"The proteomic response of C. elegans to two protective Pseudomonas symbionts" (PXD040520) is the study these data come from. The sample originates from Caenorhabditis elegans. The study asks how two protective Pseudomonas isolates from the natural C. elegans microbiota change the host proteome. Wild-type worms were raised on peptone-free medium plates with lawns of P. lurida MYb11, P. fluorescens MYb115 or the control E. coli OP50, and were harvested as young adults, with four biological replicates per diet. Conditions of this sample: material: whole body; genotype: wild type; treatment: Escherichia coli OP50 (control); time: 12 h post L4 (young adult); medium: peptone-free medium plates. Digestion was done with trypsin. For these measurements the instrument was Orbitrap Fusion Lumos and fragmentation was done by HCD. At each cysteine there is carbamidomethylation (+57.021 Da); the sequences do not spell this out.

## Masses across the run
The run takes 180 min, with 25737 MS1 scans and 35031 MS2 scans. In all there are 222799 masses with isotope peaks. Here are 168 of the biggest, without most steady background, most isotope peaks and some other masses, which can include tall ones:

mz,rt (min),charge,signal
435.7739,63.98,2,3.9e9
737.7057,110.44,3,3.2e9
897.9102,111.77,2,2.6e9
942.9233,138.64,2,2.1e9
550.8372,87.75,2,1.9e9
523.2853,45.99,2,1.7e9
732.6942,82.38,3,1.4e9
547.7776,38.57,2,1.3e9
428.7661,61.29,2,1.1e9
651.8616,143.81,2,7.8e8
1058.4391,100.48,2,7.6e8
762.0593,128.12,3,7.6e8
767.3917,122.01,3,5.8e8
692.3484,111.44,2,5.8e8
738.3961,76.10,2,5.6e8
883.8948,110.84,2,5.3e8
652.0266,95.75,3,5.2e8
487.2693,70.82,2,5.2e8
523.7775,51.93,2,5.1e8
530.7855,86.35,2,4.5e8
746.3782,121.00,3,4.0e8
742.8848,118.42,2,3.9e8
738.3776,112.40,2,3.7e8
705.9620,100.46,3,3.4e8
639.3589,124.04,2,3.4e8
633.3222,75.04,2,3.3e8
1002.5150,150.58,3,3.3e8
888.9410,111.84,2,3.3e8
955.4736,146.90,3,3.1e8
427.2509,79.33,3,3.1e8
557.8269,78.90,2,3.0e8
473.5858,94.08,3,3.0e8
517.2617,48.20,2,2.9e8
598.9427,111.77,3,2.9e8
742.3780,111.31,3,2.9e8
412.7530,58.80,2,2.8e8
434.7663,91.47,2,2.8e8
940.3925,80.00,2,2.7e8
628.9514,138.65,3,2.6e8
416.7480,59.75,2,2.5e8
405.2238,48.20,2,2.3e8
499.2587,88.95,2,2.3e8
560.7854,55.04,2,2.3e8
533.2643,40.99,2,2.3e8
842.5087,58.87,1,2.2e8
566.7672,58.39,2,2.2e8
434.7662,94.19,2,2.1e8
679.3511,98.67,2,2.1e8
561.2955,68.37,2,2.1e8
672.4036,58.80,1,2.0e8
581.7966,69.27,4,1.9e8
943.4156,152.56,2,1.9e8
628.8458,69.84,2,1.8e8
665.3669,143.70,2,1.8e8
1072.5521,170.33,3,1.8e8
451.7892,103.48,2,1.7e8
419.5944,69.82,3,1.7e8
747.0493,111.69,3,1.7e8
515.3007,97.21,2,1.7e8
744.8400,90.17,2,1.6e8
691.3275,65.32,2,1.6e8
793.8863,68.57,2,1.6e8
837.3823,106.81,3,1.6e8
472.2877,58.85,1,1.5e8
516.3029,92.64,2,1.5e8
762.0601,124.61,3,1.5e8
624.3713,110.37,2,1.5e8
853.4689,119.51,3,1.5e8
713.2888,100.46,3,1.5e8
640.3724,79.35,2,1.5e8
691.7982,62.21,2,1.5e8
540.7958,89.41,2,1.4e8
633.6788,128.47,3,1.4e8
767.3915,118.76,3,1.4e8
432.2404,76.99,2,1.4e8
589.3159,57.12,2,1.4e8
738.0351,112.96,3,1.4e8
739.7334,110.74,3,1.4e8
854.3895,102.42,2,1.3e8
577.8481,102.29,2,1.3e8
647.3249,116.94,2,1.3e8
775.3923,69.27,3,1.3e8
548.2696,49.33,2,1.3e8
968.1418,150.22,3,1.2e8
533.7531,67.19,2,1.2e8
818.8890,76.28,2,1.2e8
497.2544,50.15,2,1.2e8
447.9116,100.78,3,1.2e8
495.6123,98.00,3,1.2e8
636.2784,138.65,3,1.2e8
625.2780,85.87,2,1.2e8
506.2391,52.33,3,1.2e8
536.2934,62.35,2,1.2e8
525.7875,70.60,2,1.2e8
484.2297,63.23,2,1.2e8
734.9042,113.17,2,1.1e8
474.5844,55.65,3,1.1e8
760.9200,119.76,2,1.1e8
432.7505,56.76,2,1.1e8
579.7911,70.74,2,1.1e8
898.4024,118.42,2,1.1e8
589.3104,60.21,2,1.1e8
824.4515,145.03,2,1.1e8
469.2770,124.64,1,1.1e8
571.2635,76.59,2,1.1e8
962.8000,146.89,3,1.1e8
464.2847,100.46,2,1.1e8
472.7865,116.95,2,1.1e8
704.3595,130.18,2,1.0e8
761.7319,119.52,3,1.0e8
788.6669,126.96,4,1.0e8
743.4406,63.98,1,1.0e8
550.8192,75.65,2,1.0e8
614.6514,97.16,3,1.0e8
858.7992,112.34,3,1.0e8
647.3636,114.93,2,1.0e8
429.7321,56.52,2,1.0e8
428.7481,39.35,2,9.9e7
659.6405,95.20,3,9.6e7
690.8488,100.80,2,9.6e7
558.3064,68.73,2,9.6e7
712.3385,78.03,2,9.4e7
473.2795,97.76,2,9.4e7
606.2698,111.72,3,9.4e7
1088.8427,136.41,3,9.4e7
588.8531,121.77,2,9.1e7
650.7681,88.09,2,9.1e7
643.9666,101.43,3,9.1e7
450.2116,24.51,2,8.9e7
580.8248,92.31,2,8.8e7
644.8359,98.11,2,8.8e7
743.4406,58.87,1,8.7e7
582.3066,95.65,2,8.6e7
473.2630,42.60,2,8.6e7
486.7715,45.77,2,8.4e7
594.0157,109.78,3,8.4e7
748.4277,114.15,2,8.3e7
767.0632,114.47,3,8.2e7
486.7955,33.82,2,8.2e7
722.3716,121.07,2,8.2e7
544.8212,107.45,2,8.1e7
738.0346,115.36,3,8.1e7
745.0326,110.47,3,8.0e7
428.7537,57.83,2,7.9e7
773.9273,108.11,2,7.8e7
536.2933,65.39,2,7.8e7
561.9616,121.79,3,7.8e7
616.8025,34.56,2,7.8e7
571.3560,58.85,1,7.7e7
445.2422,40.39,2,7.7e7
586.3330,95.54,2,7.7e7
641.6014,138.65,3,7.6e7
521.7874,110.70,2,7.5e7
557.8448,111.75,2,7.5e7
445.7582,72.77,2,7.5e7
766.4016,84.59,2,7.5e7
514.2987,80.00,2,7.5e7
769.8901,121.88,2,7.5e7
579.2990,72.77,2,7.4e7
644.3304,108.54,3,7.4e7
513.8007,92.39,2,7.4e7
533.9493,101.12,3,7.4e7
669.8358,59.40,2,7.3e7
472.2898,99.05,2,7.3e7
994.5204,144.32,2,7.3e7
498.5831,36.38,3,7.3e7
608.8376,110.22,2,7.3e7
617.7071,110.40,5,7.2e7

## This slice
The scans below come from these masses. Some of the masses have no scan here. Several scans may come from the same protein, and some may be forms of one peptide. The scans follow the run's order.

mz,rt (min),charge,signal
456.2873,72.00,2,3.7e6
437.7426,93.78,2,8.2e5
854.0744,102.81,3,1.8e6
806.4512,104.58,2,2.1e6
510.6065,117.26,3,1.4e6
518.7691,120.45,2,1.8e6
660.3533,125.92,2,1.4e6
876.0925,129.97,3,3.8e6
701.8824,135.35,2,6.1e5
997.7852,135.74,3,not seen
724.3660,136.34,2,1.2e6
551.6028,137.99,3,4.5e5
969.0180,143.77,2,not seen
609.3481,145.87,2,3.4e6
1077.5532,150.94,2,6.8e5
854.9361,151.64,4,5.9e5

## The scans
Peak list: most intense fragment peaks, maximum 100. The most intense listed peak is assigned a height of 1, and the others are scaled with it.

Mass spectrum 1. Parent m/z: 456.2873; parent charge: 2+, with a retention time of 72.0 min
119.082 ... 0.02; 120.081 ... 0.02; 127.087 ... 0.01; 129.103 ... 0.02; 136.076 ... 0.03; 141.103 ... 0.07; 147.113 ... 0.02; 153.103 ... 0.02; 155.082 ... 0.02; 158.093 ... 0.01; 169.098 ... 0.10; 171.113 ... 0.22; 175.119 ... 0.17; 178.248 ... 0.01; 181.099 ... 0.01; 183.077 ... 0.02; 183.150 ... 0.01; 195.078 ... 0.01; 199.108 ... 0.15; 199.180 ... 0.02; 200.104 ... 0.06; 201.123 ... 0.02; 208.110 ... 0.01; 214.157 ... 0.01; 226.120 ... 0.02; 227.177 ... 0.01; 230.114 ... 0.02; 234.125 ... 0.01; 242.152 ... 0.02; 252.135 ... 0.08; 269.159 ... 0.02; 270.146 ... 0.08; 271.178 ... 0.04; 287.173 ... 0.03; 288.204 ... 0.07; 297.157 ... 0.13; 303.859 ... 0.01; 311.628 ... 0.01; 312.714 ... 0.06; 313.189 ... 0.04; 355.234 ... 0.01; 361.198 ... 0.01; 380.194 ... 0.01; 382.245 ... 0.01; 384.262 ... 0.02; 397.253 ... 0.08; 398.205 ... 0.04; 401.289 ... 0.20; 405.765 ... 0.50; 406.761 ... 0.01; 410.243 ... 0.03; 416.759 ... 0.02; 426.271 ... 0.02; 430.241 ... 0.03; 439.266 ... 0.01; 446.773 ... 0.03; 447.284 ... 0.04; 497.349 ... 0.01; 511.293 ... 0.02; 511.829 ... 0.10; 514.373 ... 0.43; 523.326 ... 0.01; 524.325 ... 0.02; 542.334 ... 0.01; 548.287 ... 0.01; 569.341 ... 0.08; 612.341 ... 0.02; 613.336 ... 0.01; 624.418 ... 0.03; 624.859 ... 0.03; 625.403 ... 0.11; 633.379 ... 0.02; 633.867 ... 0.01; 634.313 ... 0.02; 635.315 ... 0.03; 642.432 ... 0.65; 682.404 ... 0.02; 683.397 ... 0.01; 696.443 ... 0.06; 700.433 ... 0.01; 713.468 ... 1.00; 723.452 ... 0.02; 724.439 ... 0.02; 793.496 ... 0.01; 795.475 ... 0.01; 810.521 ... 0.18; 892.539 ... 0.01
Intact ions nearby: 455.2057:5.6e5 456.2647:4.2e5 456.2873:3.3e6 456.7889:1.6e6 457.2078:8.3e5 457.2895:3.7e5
Match: TPAQIILR (0.98)
From: NADP-dependent oxidoreductase domain-containing protein (CELE_Y39G8B.1, Q9NAI5)
Identified fragments: 175.119 -> y1; 288.204 -> y2; 401.289 -> y3; 514.373 -> y4; 642.432 -> y5; 713.468 -> y6; 810.521 -> y7; 405.765 -> y7++; 199.108 -> b2; 270.146 -> b3; 398.205 -> b4; 511.293 -> b5; 158.093 -> y1-NH3; 271.178 -> y2-NH3; 384.262 -> y3-NH3; 497.349 -> y4-NH3; 625.403 -> y5-NH3; 696.443 -> y6-NH3; 793.496 -> y7-NH3; 397.253 -> y7-NH3++; 181.099 -> b2-H2O; 252.135 -> b3-H2O; 380.194 -> b4-H2O; 171.113 -> a2; 242.152 -> a3; 447.284 -> parent-H2O++; 141.103 -> PA-CO internal; 169.098 -> PA internal; 199.180 -> II-CO internal; 200.104 -> AQ internal; 227.177 -> II internal; 297.157 -> PAQ internal; 313.189 -> AQI internal; 355.234 -> QII internal; 410.243 -> PAQI internal; 426.271 -> AQII internal; 523.326 -> PAQII internal

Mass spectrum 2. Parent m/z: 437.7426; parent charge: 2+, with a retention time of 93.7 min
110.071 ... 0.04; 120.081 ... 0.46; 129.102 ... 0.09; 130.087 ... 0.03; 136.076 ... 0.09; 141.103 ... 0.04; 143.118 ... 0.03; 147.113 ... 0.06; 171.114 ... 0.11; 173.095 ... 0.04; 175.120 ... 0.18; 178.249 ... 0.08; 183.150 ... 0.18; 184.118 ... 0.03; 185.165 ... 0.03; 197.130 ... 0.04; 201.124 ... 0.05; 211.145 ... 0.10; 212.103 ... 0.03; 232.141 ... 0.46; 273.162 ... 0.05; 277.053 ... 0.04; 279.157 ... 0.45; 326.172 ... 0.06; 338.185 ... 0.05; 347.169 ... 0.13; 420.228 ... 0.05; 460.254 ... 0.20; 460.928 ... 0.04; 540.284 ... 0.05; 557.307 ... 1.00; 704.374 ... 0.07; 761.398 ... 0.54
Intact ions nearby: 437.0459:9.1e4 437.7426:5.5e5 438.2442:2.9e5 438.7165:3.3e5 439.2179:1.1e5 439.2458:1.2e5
Match: IGFPLDGR (0.99)
From: DIS3-like exonuclease 2 (disl-2, Q09568)
Identified fragments: 175.120 -> y1; 232.141 -> y2; 347.169 -> y3; 460.254 -> y4; 557.307 -> y5; 279.157 -> y5++; 704.374 -> y6; 761.398 -> y7; 171.114 -> b2; 540.284 -> y5-NH3; 143.118 -> a2; 183.150 -> PL-CO internal; 211.145 -> PL internal; 326.172 -> PLD internal; 120.081 -> immonium F

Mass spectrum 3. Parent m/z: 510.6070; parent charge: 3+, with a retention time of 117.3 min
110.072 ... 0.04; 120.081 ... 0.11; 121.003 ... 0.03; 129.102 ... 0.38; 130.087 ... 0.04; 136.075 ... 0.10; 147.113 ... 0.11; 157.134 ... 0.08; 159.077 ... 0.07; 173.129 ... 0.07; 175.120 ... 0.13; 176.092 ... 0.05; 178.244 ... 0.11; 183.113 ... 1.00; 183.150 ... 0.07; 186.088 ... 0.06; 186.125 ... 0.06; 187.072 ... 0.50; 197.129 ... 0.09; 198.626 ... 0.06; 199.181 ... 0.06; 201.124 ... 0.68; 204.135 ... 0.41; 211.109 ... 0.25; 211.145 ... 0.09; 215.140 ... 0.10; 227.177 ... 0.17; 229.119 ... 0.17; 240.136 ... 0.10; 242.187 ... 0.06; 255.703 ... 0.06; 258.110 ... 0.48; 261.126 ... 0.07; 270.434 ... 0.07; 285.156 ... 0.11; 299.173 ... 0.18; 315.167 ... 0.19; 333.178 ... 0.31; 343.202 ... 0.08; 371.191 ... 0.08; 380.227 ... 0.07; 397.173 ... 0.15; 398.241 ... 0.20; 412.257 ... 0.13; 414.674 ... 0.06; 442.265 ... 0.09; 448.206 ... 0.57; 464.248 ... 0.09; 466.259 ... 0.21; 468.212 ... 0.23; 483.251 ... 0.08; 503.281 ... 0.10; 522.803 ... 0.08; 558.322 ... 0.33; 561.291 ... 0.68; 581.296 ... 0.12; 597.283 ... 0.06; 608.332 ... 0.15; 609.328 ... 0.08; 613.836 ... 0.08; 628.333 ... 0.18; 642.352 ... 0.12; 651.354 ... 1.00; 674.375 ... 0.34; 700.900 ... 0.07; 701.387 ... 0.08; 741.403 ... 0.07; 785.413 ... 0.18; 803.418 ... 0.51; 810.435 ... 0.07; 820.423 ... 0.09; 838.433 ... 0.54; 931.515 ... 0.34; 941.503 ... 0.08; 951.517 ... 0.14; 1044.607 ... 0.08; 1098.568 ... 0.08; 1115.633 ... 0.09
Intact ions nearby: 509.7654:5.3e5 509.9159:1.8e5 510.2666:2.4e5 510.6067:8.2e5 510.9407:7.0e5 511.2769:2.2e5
Match: EVGEALKEILDEGK (0.99)
From: NADP-dependent oxidoreductase domain-containing protein (CELE_Y39G8B.1, Q9NAI5)
Identified fragments: 147.113 -> y1; 204.135 -> y2; 333.178 -> y3; 448.206 -> y4; 561.291 -> y5; 674.375 -> y6; 803.418 -> y7; 931.515 -> y8; 466.259 -> y8++; 1044.607 -> y9; 522.803 -> y9++; 1115.633 -> y10; 558.322 -> y10++; 651.354 -> y12++; 229.119 -> b2; 129.102 -> y1-H2O; 130.087 -> y1-NH3; 186.125 -> y2-H2O; 315.167 -> y3-H2O; 785.413 -> y7-H2O; 613.836 -> y11-H2O++; 642.352 -> y12-H2O++; 211.109 -> b2-H2O; 397.173 -> b4-H2O; 468.212 -> b5-H2O; 581.296 -> b6-H2O; 838.433 -> b8-H2O; 951.517 -> b9-H2O; 201.124 -> a2; 159.077 -> GE-CO internal; 187.072 -> GE internal; 199.181 -> IL-CO internal; 227.177 -> IL internal; 242.187 -> LK internal; 258.110 -> GEA internal; 371.191 -> GEAL internal; 442.265 -> EALK internal

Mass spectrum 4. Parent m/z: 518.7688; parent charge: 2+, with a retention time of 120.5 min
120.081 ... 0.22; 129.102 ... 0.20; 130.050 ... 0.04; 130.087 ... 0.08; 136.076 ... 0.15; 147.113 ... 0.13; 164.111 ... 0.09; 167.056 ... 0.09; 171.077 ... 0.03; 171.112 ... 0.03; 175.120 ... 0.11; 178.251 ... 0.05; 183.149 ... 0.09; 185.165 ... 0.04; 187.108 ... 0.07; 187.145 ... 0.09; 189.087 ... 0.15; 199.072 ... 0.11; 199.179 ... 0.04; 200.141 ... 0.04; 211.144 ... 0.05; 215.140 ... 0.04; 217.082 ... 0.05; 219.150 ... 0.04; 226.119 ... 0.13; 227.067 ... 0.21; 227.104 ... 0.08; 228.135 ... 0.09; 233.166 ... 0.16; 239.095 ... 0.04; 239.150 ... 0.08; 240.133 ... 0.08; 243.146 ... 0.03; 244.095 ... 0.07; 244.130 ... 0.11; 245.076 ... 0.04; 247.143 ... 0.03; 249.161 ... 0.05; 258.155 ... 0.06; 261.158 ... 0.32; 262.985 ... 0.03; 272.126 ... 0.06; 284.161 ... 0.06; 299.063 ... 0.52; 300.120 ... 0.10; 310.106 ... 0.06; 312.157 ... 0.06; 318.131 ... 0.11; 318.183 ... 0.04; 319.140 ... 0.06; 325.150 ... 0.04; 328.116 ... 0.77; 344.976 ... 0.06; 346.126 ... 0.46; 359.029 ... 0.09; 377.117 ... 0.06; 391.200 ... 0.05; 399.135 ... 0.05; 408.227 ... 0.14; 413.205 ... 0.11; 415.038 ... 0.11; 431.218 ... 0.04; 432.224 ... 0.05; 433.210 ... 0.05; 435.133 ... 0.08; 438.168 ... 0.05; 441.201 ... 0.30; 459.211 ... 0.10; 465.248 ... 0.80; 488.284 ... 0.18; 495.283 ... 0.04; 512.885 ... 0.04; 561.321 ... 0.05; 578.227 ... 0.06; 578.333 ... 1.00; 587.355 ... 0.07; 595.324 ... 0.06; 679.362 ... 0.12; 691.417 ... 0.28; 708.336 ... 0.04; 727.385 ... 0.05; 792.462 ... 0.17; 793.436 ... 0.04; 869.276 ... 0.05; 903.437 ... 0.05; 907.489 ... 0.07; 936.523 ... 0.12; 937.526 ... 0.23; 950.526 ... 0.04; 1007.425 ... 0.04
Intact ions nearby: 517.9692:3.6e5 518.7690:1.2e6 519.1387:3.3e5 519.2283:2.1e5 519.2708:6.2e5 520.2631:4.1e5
Match: [+42.0106]-SDTILGFNK (0.99)
From: Mitochondrial import receptor subunit TOM20 homolog (tomm-20, Q19766)
Identified fragments: 147.113 -> y1; 261.158 -> y2; 408.227 -> y3; 465.248 -> y4; 578.333 -> y5; 691.417 -> y6; 792.462 -> y7; 907.489 -> y8; 130.050 -> b1; 245.076 -> b2; 346.126 -> b3; 459.211 -> b4; 129.102 -> y1-H2O; 130.087 -> y1-NH3; 243.146 -> y2-H2O; 244.130 -> y2-NH3; 391.200 -> y3-NH3; 227.067 -> b2-H2O; 328.116 -> b3-H2O; 441.201 -> b4-H2O; 217.082 -> a2; 318.131 -> a3; 431.218 -> a4; 171.112 -> LG internal; 187.145 -> TI-CO internal; 215.140 -> TI internal; 318.183 -> LGF internal; 319.140 -> GFN internal; 432.224 -> LGFN internal; 120.081 -> immonium F

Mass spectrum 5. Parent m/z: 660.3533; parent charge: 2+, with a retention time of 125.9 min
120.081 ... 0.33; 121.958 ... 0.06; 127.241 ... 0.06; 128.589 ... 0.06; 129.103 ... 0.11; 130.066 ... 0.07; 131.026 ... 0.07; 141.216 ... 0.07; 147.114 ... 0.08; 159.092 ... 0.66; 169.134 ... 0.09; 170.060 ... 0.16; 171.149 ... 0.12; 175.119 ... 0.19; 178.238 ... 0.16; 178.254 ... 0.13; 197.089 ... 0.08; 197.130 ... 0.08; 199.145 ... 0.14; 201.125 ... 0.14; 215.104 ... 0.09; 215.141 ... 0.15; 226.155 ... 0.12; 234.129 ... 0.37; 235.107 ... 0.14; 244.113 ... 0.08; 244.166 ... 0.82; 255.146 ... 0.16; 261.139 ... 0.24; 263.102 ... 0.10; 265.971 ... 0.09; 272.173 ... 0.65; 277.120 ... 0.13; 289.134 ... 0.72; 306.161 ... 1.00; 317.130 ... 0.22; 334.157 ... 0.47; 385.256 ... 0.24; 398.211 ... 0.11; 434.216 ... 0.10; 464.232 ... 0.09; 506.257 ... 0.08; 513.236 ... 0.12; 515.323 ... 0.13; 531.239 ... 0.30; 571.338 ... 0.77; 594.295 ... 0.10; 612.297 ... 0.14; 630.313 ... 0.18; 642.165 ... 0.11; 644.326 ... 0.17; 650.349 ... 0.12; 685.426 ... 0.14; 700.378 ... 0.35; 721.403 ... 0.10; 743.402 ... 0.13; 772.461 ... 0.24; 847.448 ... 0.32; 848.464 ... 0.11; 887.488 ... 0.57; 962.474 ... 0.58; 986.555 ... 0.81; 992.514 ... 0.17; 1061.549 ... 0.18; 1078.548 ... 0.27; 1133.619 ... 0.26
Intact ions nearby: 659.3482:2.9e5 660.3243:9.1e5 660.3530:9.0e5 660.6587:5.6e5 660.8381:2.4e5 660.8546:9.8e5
Match: WFVDSGLSAIPK (0.99)
From: NADP-dependent oxidoreductase domain-containing protein (CELE_Y39G8B.1, Q9NAI5)
Identified fragments: 147.114 -> y1; 244.166 -> y2; 515.323 -> y5; 685.426 -> y7; 772.461 -> y8; 887.488 -> y9; 986.555 -> y10; 1133.619 -> y11; 334.157 -> b2; 129.103 -> y1-H2O; 226.155 -> y2-H2O; 306.161 -> a2; 120.081 -> immonium F; 159.092 -> immonium W
Probably mixed in: VVEQGTSSEVDFEWIPR (3+), giving 175.119 -> y1; 199.145 -> b2; 272.173 -> y2; 385.256 -> y3; 571.338 -> y4; 700.378 -> y5; 847.448 -> y6; 962.474 -> y7; 1061.549 -> y8

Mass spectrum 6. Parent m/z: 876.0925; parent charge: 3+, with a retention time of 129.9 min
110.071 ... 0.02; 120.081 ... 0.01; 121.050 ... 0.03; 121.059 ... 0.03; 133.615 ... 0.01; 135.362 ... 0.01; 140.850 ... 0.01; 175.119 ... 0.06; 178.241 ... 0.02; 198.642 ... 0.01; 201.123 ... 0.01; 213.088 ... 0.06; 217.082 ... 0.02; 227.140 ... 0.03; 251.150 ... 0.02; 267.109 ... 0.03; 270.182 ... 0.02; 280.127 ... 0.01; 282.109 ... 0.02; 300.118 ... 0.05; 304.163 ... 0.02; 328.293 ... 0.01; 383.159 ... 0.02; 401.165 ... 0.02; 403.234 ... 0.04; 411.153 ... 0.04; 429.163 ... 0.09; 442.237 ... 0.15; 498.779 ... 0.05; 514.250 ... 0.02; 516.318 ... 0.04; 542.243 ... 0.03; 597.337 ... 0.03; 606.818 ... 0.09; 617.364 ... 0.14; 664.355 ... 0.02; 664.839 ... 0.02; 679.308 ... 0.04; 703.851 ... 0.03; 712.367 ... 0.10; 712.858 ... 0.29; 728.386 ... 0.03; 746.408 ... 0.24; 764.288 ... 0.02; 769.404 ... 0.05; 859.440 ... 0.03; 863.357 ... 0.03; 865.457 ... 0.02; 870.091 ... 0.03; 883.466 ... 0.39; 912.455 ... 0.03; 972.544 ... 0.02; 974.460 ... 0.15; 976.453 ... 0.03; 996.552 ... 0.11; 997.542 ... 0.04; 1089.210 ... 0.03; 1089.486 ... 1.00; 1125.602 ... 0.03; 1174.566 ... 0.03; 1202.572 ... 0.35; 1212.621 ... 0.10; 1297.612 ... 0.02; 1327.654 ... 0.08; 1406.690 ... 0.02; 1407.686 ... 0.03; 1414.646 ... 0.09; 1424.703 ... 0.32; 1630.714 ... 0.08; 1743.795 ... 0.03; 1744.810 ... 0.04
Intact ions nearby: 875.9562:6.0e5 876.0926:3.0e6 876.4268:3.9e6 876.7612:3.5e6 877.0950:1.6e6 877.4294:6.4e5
Match: [+42.0106]-ALVRDDFDDIPDSEIHETIVER (0.99)
From: Mitochondrial import receptor subunit TOM22 homolog (tomm-22, O17287)
Identified fragments: 175.119 -> y1; 304.163 -> y2; 403.234 -> y3; 516.318 -> y4; 617.364 -> y5; 746.408 -> y6; 883.466 -> y7; 442.237 -> y7++; 996.552 -> y8; 498.779 -> y8++; 1125.602 -> y9; 1212.621 -> y10; 606.818 -> y10++; 1327.654 -> y11; 1424.703 -> y12; 712.858 -> y12++; 769.404 -> y13++; 227.140 -> b2; 597.337 -> b5; 712.367 -> b6; 859.440 -> b7; 974.460 -> b8; 1089.486 -> b9; 1202.572 -> b10; 1414.646 -> b12; 1630.714 -> b14; 865.457 -> y7-H2O; 1406.690 -> y12-H2O; 1407.686 -> y12-NH3; 703.851 -> y12-H2O++; 870.091 -> parent-H2O+++; 213.088 -> PD internal; 217.082 -> SE internal; 251.150 -> IH internal; 267.109 -> HE internal; 282.109 -> PDS-H2O internal; 300.118 -> PDS internal; 429.163 -> PDSE internal; 542.243 -> PDSEI internal; 679.308 -> PDSEIH internal; 110.071 -> immonium H; 120.081 -> immonium F

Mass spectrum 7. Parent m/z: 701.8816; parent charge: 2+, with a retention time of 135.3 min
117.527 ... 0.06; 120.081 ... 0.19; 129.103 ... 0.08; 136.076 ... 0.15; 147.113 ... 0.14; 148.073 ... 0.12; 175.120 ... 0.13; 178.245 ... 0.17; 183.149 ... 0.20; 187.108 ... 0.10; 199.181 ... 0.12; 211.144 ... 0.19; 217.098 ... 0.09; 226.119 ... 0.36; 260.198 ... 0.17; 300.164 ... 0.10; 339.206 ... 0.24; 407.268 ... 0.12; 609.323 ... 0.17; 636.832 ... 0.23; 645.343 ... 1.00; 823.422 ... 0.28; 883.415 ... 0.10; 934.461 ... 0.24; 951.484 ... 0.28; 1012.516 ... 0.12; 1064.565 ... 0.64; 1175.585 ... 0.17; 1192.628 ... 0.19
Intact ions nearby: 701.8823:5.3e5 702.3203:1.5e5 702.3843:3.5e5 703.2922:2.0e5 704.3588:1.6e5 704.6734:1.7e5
Match: IPQLQDVSDFLK (0.99)
From: Phenylalanine-4-hydroxylase (pah-1, P90925)
Identified fragments: 147.113 -> y1; 260.198 -> y2; 407.268 -> y3; 609.323 -> y5; 823.422 -> y7; 951.484 -> y8; 1064.565 -> y9; 1192.628 -> y10; 645.343 -> y11++; 211.144 -> b2; 339.206 -> b3; 129.103 -> y1-H2O; 934.461 -> y8-NH3; 1175.585 -> y10-NH3; 636.832 -> y11-NH3++; 183.149 -> a2; 187.108 -> VS internal; 226.119 -> PQ internal; 120.081 -> immonium F

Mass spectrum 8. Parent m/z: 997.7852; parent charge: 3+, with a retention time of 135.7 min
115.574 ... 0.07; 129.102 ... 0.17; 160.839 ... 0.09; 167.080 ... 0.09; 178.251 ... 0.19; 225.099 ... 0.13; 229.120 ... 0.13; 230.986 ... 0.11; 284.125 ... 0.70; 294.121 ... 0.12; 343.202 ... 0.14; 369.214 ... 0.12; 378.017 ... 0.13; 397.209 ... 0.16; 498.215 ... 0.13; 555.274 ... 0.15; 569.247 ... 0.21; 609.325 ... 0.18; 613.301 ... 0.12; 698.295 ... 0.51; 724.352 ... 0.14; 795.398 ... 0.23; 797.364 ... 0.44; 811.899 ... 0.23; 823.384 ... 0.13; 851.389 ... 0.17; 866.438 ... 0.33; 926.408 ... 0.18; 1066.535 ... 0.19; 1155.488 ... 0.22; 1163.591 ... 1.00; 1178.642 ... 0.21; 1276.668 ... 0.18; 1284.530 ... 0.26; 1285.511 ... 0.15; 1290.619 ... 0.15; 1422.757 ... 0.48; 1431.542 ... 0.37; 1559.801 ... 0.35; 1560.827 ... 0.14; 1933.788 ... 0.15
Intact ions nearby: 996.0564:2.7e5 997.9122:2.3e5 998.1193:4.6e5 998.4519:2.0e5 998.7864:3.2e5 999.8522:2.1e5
Match: unknown

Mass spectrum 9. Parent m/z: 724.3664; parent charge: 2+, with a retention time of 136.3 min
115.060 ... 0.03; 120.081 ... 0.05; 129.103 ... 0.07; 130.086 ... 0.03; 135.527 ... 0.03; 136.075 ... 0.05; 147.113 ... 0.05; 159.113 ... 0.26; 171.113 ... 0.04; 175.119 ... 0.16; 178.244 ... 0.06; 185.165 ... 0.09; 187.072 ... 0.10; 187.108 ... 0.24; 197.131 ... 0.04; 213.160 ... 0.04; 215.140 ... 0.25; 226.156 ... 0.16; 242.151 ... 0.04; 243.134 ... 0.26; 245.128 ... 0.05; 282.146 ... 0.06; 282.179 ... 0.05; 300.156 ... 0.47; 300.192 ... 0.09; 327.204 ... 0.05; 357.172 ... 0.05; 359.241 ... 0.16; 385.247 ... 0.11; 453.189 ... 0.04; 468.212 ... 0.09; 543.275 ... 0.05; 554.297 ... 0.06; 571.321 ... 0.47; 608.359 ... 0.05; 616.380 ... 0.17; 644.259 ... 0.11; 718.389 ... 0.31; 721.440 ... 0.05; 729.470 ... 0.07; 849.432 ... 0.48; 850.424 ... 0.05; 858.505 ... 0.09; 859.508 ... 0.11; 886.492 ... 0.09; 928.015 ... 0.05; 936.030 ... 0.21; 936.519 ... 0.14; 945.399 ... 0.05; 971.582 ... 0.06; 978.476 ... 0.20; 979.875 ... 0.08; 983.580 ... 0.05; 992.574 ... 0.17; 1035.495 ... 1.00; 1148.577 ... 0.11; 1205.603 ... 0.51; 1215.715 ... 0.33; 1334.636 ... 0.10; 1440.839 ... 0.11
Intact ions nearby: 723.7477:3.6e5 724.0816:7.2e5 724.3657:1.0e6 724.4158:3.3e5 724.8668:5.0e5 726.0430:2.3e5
Match: IEGLGEMFPDALR (0.99)
From: Mitochondrial import receptor subunit TOM22 homolog (tomm-22, O17287)
Identified fragments: 175.119 -> y1; 359.241 -> y3; 571.321 -> y5; 718.389 -> y6; 849.432 -> y7; 978.476 -> y8; 1035.495 -> y9; 1148.577 -> y10; 1205.603 -> y11; 1334.636 -> y12; 243.134 -> b2; 300.156 -> b3; 554.297 -> y5-NH3; 282.146 -> b3-H2O; 215.140 -> a2; 171.113 -> GL internal; 187.072 -> EG internal; 245.128 -> FP internal; 120.081 -> immonium F
Probably mixed in: SVIVDNTPKPFIELSLLQR (3+), giving 187.108 -> b2; 300.192 -> b3; 616.380 -> y5; 858.505 -> y7; 1215.715 -> y10

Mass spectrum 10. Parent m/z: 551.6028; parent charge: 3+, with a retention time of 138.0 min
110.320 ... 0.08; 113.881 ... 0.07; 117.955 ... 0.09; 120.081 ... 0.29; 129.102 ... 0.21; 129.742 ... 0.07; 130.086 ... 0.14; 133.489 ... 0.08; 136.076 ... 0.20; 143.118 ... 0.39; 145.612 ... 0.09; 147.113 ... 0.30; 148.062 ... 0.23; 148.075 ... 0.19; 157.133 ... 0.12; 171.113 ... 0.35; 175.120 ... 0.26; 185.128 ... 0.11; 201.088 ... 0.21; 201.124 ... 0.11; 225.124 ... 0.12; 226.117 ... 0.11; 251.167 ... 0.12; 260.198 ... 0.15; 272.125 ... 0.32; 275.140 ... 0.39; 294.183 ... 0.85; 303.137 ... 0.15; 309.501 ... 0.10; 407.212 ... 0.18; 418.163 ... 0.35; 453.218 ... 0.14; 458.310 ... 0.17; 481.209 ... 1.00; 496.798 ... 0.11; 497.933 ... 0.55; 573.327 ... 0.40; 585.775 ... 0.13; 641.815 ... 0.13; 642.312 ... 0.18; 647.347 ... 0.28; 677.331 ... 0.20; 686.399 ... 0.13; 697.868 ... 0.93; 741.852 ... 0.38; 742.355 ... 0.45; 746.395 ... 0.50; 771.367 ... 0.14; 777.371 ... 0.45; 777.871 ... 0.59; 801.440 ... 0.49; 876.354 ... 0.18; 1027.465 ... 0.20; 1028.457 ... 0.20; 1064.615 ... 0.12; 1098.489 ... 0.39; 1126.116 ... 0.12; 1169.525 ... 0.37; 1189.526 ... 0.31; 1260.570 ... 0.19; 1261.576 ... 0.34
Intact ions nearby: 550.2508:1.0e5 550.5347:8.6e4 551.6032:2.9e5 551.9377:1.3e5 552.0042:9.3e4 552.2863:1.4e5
Match: no confident match

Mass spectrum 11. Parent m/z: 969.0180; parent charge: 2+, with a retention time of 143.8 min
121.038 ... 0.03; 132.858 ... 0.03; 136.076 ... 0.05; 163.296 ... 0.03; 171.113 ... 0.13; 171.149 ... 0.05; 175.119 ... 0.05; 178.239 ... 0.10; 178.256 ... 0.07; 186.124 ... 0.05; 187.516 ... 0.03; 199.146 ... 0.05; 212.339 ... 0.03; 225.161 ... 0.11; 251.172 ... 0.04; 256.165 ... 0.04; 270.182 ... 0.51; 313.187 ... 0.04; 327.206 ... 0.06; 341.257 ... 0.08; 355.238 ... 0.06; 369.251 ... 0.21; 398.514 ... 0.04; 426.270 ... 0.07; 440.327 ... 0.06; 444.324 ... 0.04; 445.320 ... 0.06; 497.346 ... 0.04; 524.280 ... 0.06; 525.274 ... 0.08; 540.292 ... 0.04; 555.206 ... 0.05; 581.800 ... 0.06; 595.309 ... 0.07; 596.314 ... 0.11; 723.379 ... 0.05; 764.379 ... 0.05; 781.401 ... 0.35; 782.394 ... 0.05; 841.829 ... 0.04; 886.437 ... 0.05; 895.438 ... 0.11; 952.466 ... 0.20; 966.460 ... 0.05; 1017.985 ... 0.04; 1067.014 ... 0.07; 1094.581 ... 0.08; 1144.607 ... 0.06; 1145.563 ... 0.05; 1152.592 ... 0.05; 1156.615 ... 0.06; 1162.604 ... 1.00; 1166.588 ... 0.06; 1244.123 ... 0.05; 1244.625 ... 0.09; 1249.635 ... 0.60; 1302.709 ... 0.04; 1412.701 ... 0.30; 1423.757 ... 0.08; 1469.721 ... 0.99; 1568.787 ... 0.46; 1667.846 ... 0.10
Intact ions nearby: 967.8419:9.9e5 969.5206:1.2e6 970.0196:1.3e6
Match: GIVVVGYSPLGNPGSAFFR (0.99)
From: NADP-dependent oxidoreductase domain-containing protein (CELE_Y39G8B.1, Q9NAI5)
Identified fragments: 175.119 -> y1; 540.292 -> y4; 781.401 -> y7; 895.438 -> y8; 952.466 -> y9; 1162.604 -> y11; 581.800 -> y11++; 1249.635 -> y12; 1412.701 -> y13; 1469.721 -> y14; 1568.787 -> y15; 1667.846 -> y16; 171.113 -> b2; 270.182 -> b3; 369.251 -> b4; 764.379 -> y7-NH3; 1145.563 -> y11-NH3; 341.257 -> a4; 171.149 -> VV-CO internal; 199.146 -> VV internal; 256.165 -> VVG internal; 136.076 -> immonium Y

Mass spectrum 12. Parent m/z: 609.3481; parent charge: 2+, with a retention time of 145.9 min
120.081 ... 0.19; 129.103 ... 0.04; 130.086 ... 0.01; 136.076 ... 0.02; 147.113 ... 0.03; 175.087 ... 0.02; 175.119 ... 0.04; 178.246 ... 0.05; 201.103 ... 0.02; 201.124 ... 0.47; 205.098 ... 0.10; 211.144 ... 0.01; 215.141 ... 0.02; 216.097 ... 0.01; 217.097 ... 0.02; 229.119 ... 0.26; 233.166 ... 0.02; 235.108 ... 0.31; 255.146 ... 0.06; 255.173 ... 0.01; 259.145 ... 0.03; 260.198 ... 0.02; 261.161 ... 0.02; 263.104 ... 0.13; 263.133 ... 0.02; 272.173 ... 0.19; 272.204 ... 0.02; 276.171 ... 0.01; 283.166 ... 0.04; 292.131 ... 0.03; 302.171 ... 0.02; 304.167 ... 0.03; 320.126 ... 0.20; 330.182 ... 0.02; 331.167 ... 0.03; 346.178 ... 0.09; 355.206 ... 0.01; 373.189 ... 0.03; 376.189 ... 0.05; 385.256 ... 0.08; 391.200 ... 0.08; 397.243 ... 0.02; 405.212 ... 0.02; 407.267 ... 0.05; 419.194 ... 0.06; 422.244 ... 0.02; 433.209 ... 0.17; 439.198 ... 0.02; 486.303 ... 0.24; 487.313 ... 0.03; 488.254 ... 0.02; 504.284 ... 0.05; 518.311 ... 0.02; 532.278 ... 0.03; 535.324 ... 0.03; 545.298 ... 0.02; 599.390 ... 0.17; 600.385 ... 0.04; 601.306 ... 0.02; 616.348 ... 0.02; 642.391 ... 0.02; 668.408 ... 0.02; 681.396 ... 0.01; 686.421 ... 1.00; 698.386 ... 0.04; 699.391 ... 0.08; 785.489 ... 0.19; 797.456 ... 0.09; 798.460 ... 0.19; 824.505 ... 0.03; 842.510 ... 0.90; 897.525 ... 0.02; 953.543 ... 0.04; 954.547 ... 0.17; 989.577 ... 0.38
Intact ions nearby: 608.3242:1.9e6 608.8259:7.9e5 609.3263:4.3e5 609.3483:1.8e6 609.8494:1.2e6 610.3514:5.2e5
Match: DLFGVSLTIPR (0.99)
From: Peptidase M16 N-terminal domain-containing protein (ucr-2.2, Q22370)
Identified fragments: 175.119 -> y1; 272.173 -> y2; 385.256 -> y3; 486.303 -> y4; 599.390 -> y5; 686.421 -> y6; 785.489 -> y7; 842.510 -> y8; 989.577 -> y9; 229.119 -> b2; 376.189 -> b3; 433.209 -> b4; 532.278 -> b5; 255.146 -> y2-NH3; 668.408 -> y6-H2O; 824.505 -> y8-H2O; 201.124 -> a2; 405.212 -> a4; 504.284 -> a5; 205.098 -> FG internal; 211.144 -> IP internal; 215.141 -> LT internal; 233.166 -> LF-CO internal; 261.161 -> LF internal; 302.171 -> SLT internal; 304.167 -> FGV internal; 391.200 -> FGVS internal; 120.081 -> immonium F
Probably mixed in: DFGVVYQFLK (2+), giving 147.113 -> y1; 260.198 -> y2; 263.104 -> b2; 320.126 -> b3; 407.267 -> y3; 419.194 -> b4; 535.324 -> y4; 698.386 -> y5; 797.456 -> y6; 953.543 -> y8

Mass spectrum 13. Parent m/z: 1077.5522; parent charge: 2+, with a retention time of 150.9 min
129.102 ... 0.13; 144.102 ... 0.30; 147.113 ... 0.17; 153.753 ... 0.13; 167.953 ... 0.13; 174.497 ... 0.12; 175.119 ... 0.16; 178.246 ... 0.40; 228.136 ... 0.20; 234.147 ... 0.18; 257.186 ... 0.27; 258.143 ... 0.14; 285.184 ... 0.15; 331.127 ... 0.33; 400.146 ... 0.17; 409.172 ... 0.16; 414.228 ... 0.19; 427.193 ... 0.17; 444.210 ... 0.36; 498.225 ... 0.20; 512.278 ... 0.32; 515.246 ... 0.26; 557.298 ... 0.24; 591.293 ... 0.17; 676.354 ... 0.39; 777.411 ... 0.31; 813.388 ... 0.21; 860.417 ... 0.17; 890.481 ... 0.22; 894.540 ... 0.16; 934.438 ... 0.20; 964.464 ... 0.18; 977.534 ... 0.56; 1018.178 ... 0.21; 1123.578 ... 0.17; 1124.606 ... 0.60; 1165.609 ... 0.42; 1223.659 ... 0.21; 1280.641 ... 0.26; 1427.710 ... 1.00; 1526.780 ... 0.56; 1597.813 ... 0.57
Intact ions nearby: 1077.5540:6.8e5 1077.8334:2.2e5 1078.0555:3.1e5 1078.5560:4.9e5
Match: ISENLAVFDFQLTAEEISK (0.99)
From: NADP-dependent oxidoreductase domain-containing protein (CELE_Y39G8B.1, Q9NAI5)
Identified fragments: 147.113 -> y1; 234.147 -> y2; 676.354 -> y6; 777.411 -> y7; 890.481 -> y8; 1165.609 -> y10; 1280.641 -> y11; 1427.710 -> y12; 1526.780 -> y13; 1597.813 -> y14; 444.210 -> b4; 557.298 -> b5; 129.102 -> y1-H2O; 228.136 -> NL internal; 331.127 -> SEN internal

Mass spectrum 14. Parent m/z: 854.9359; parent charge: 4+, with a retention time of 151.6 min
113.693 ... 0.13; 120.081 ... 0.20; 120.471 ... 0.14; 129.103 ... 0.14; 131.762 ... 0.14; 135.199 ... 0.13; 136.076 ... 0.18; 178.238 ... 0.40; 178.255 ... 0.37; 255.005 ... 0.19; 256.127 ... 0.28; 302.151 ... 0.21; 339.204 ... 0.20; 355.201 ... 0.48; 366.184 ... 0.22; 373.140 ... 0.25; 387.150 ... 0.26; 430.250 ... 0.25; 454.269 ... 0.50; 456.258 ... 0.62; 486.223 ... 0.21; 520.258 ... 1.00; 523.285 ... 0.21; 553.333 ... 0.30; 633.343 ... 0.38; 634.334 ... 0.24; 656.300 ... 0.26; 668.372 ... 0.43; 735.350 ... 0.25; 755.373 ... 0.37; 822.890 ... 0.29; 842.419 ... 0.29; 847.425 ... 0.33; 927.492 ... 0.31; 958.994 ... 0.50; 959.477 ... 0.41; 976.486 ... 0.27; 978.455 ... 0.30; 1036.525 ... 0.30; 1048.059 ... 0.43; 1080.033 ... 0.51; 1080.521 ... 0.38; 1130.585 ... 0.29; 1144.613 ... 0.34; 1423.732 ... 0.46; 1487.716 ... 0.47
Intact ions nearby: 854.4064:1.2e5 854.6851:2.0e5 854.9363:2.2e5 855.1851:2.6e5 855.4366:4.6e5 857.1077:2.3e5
Match: ESTSVGLSVLGQVAGNPGFKPWEVEDVLPTM[+15.9949]R picked at isotope +1 (0.55)
From: Peptidase M16 N-terminal domain-containing protein (ucr-2.2, Q22370), if the peptide is right
Identified fragments: 520.258 -> y4; 633.343 -> y5; 847.425 -> y7; 976.486 -> y8; 1487.716 -> y12; 958.994 -> y16++; 1080.033 -> y19++; 456.258 -> y4-CH4SO; 1423.732 -> y12-CH4SO; 735.350 -> y12-H2O++; 387.150 -> b4-H2O; 486.223 -> b5-H2O; 842.419 -> b9-H2O; 302.151 -> PGF internal; 430.250 -> PGFK internal; 120.081 -> immonium F

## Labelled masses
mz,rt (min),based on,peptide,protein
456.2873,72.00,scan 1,TPAQIILR,NADP-dependent oxidoreductase domain-containing protein (Q9NAI5)
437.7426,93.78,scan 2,IGFPLDGR,disl-2
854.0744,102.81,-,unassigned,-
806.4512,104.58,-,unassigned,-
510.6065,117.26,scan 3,EVGEALKEILDEGK,NADP-dependent oxidoreductase domain-containing protein (Q9NAI5)
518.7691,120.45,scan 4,[+42.0106]-SDTILGFNK,tomm-20
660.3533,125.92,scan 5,WFVDSGLSAIPK,NADP-dependent oxidoreductase domain-containing protein (Q9NAI5)
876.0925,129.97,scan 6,[+42.0106]-ALVRDDFDDIPDSEIHETIVER,tomm-22
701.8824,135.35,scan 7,IPQLQDVSDFLK,pah-1
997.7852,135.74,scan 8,unassigned,-
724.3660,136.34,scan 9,IEGLGEMFPDALR,tomm-22
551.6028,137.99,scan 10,unassigned,-
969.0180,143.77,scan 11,GIVVVGYSPLGNPGSAFFR,NADP-dependent oxidoreductase domain-containing protein (Q9NAI5)
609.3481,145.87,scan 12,DLFGVSLTIPR,ucr-2.2
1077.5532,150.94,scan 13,ISENLAVFDFQLTAEEISK,NADP-dependent oxidoreductase domain-containing protein (Q9NAI5)
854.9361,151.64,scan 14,ESTSVGLSVLGQVAGNPGFKPWEVEDVLPTM[+15.9949]R picked at isotope +1 (uncertain),"ucr-2.2, if the peptide is right"

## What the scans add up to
- Scans 1, 3, 5, 11 and 13: 5 peptides of NADP-dependent oxidoreductase domain-containing protein (CELE_Y39G8B.1, Q9NAI5). These scans cover residues 54-67, 202-220, 243-262 and 269-287 of its 316 residues.
- Scans 6 and 9: 2 peptides of Mitochondrial import receptor subunit TOM22 homolog (tomm-22, O17287). These scans cover residues 2-36 of its 109 residues.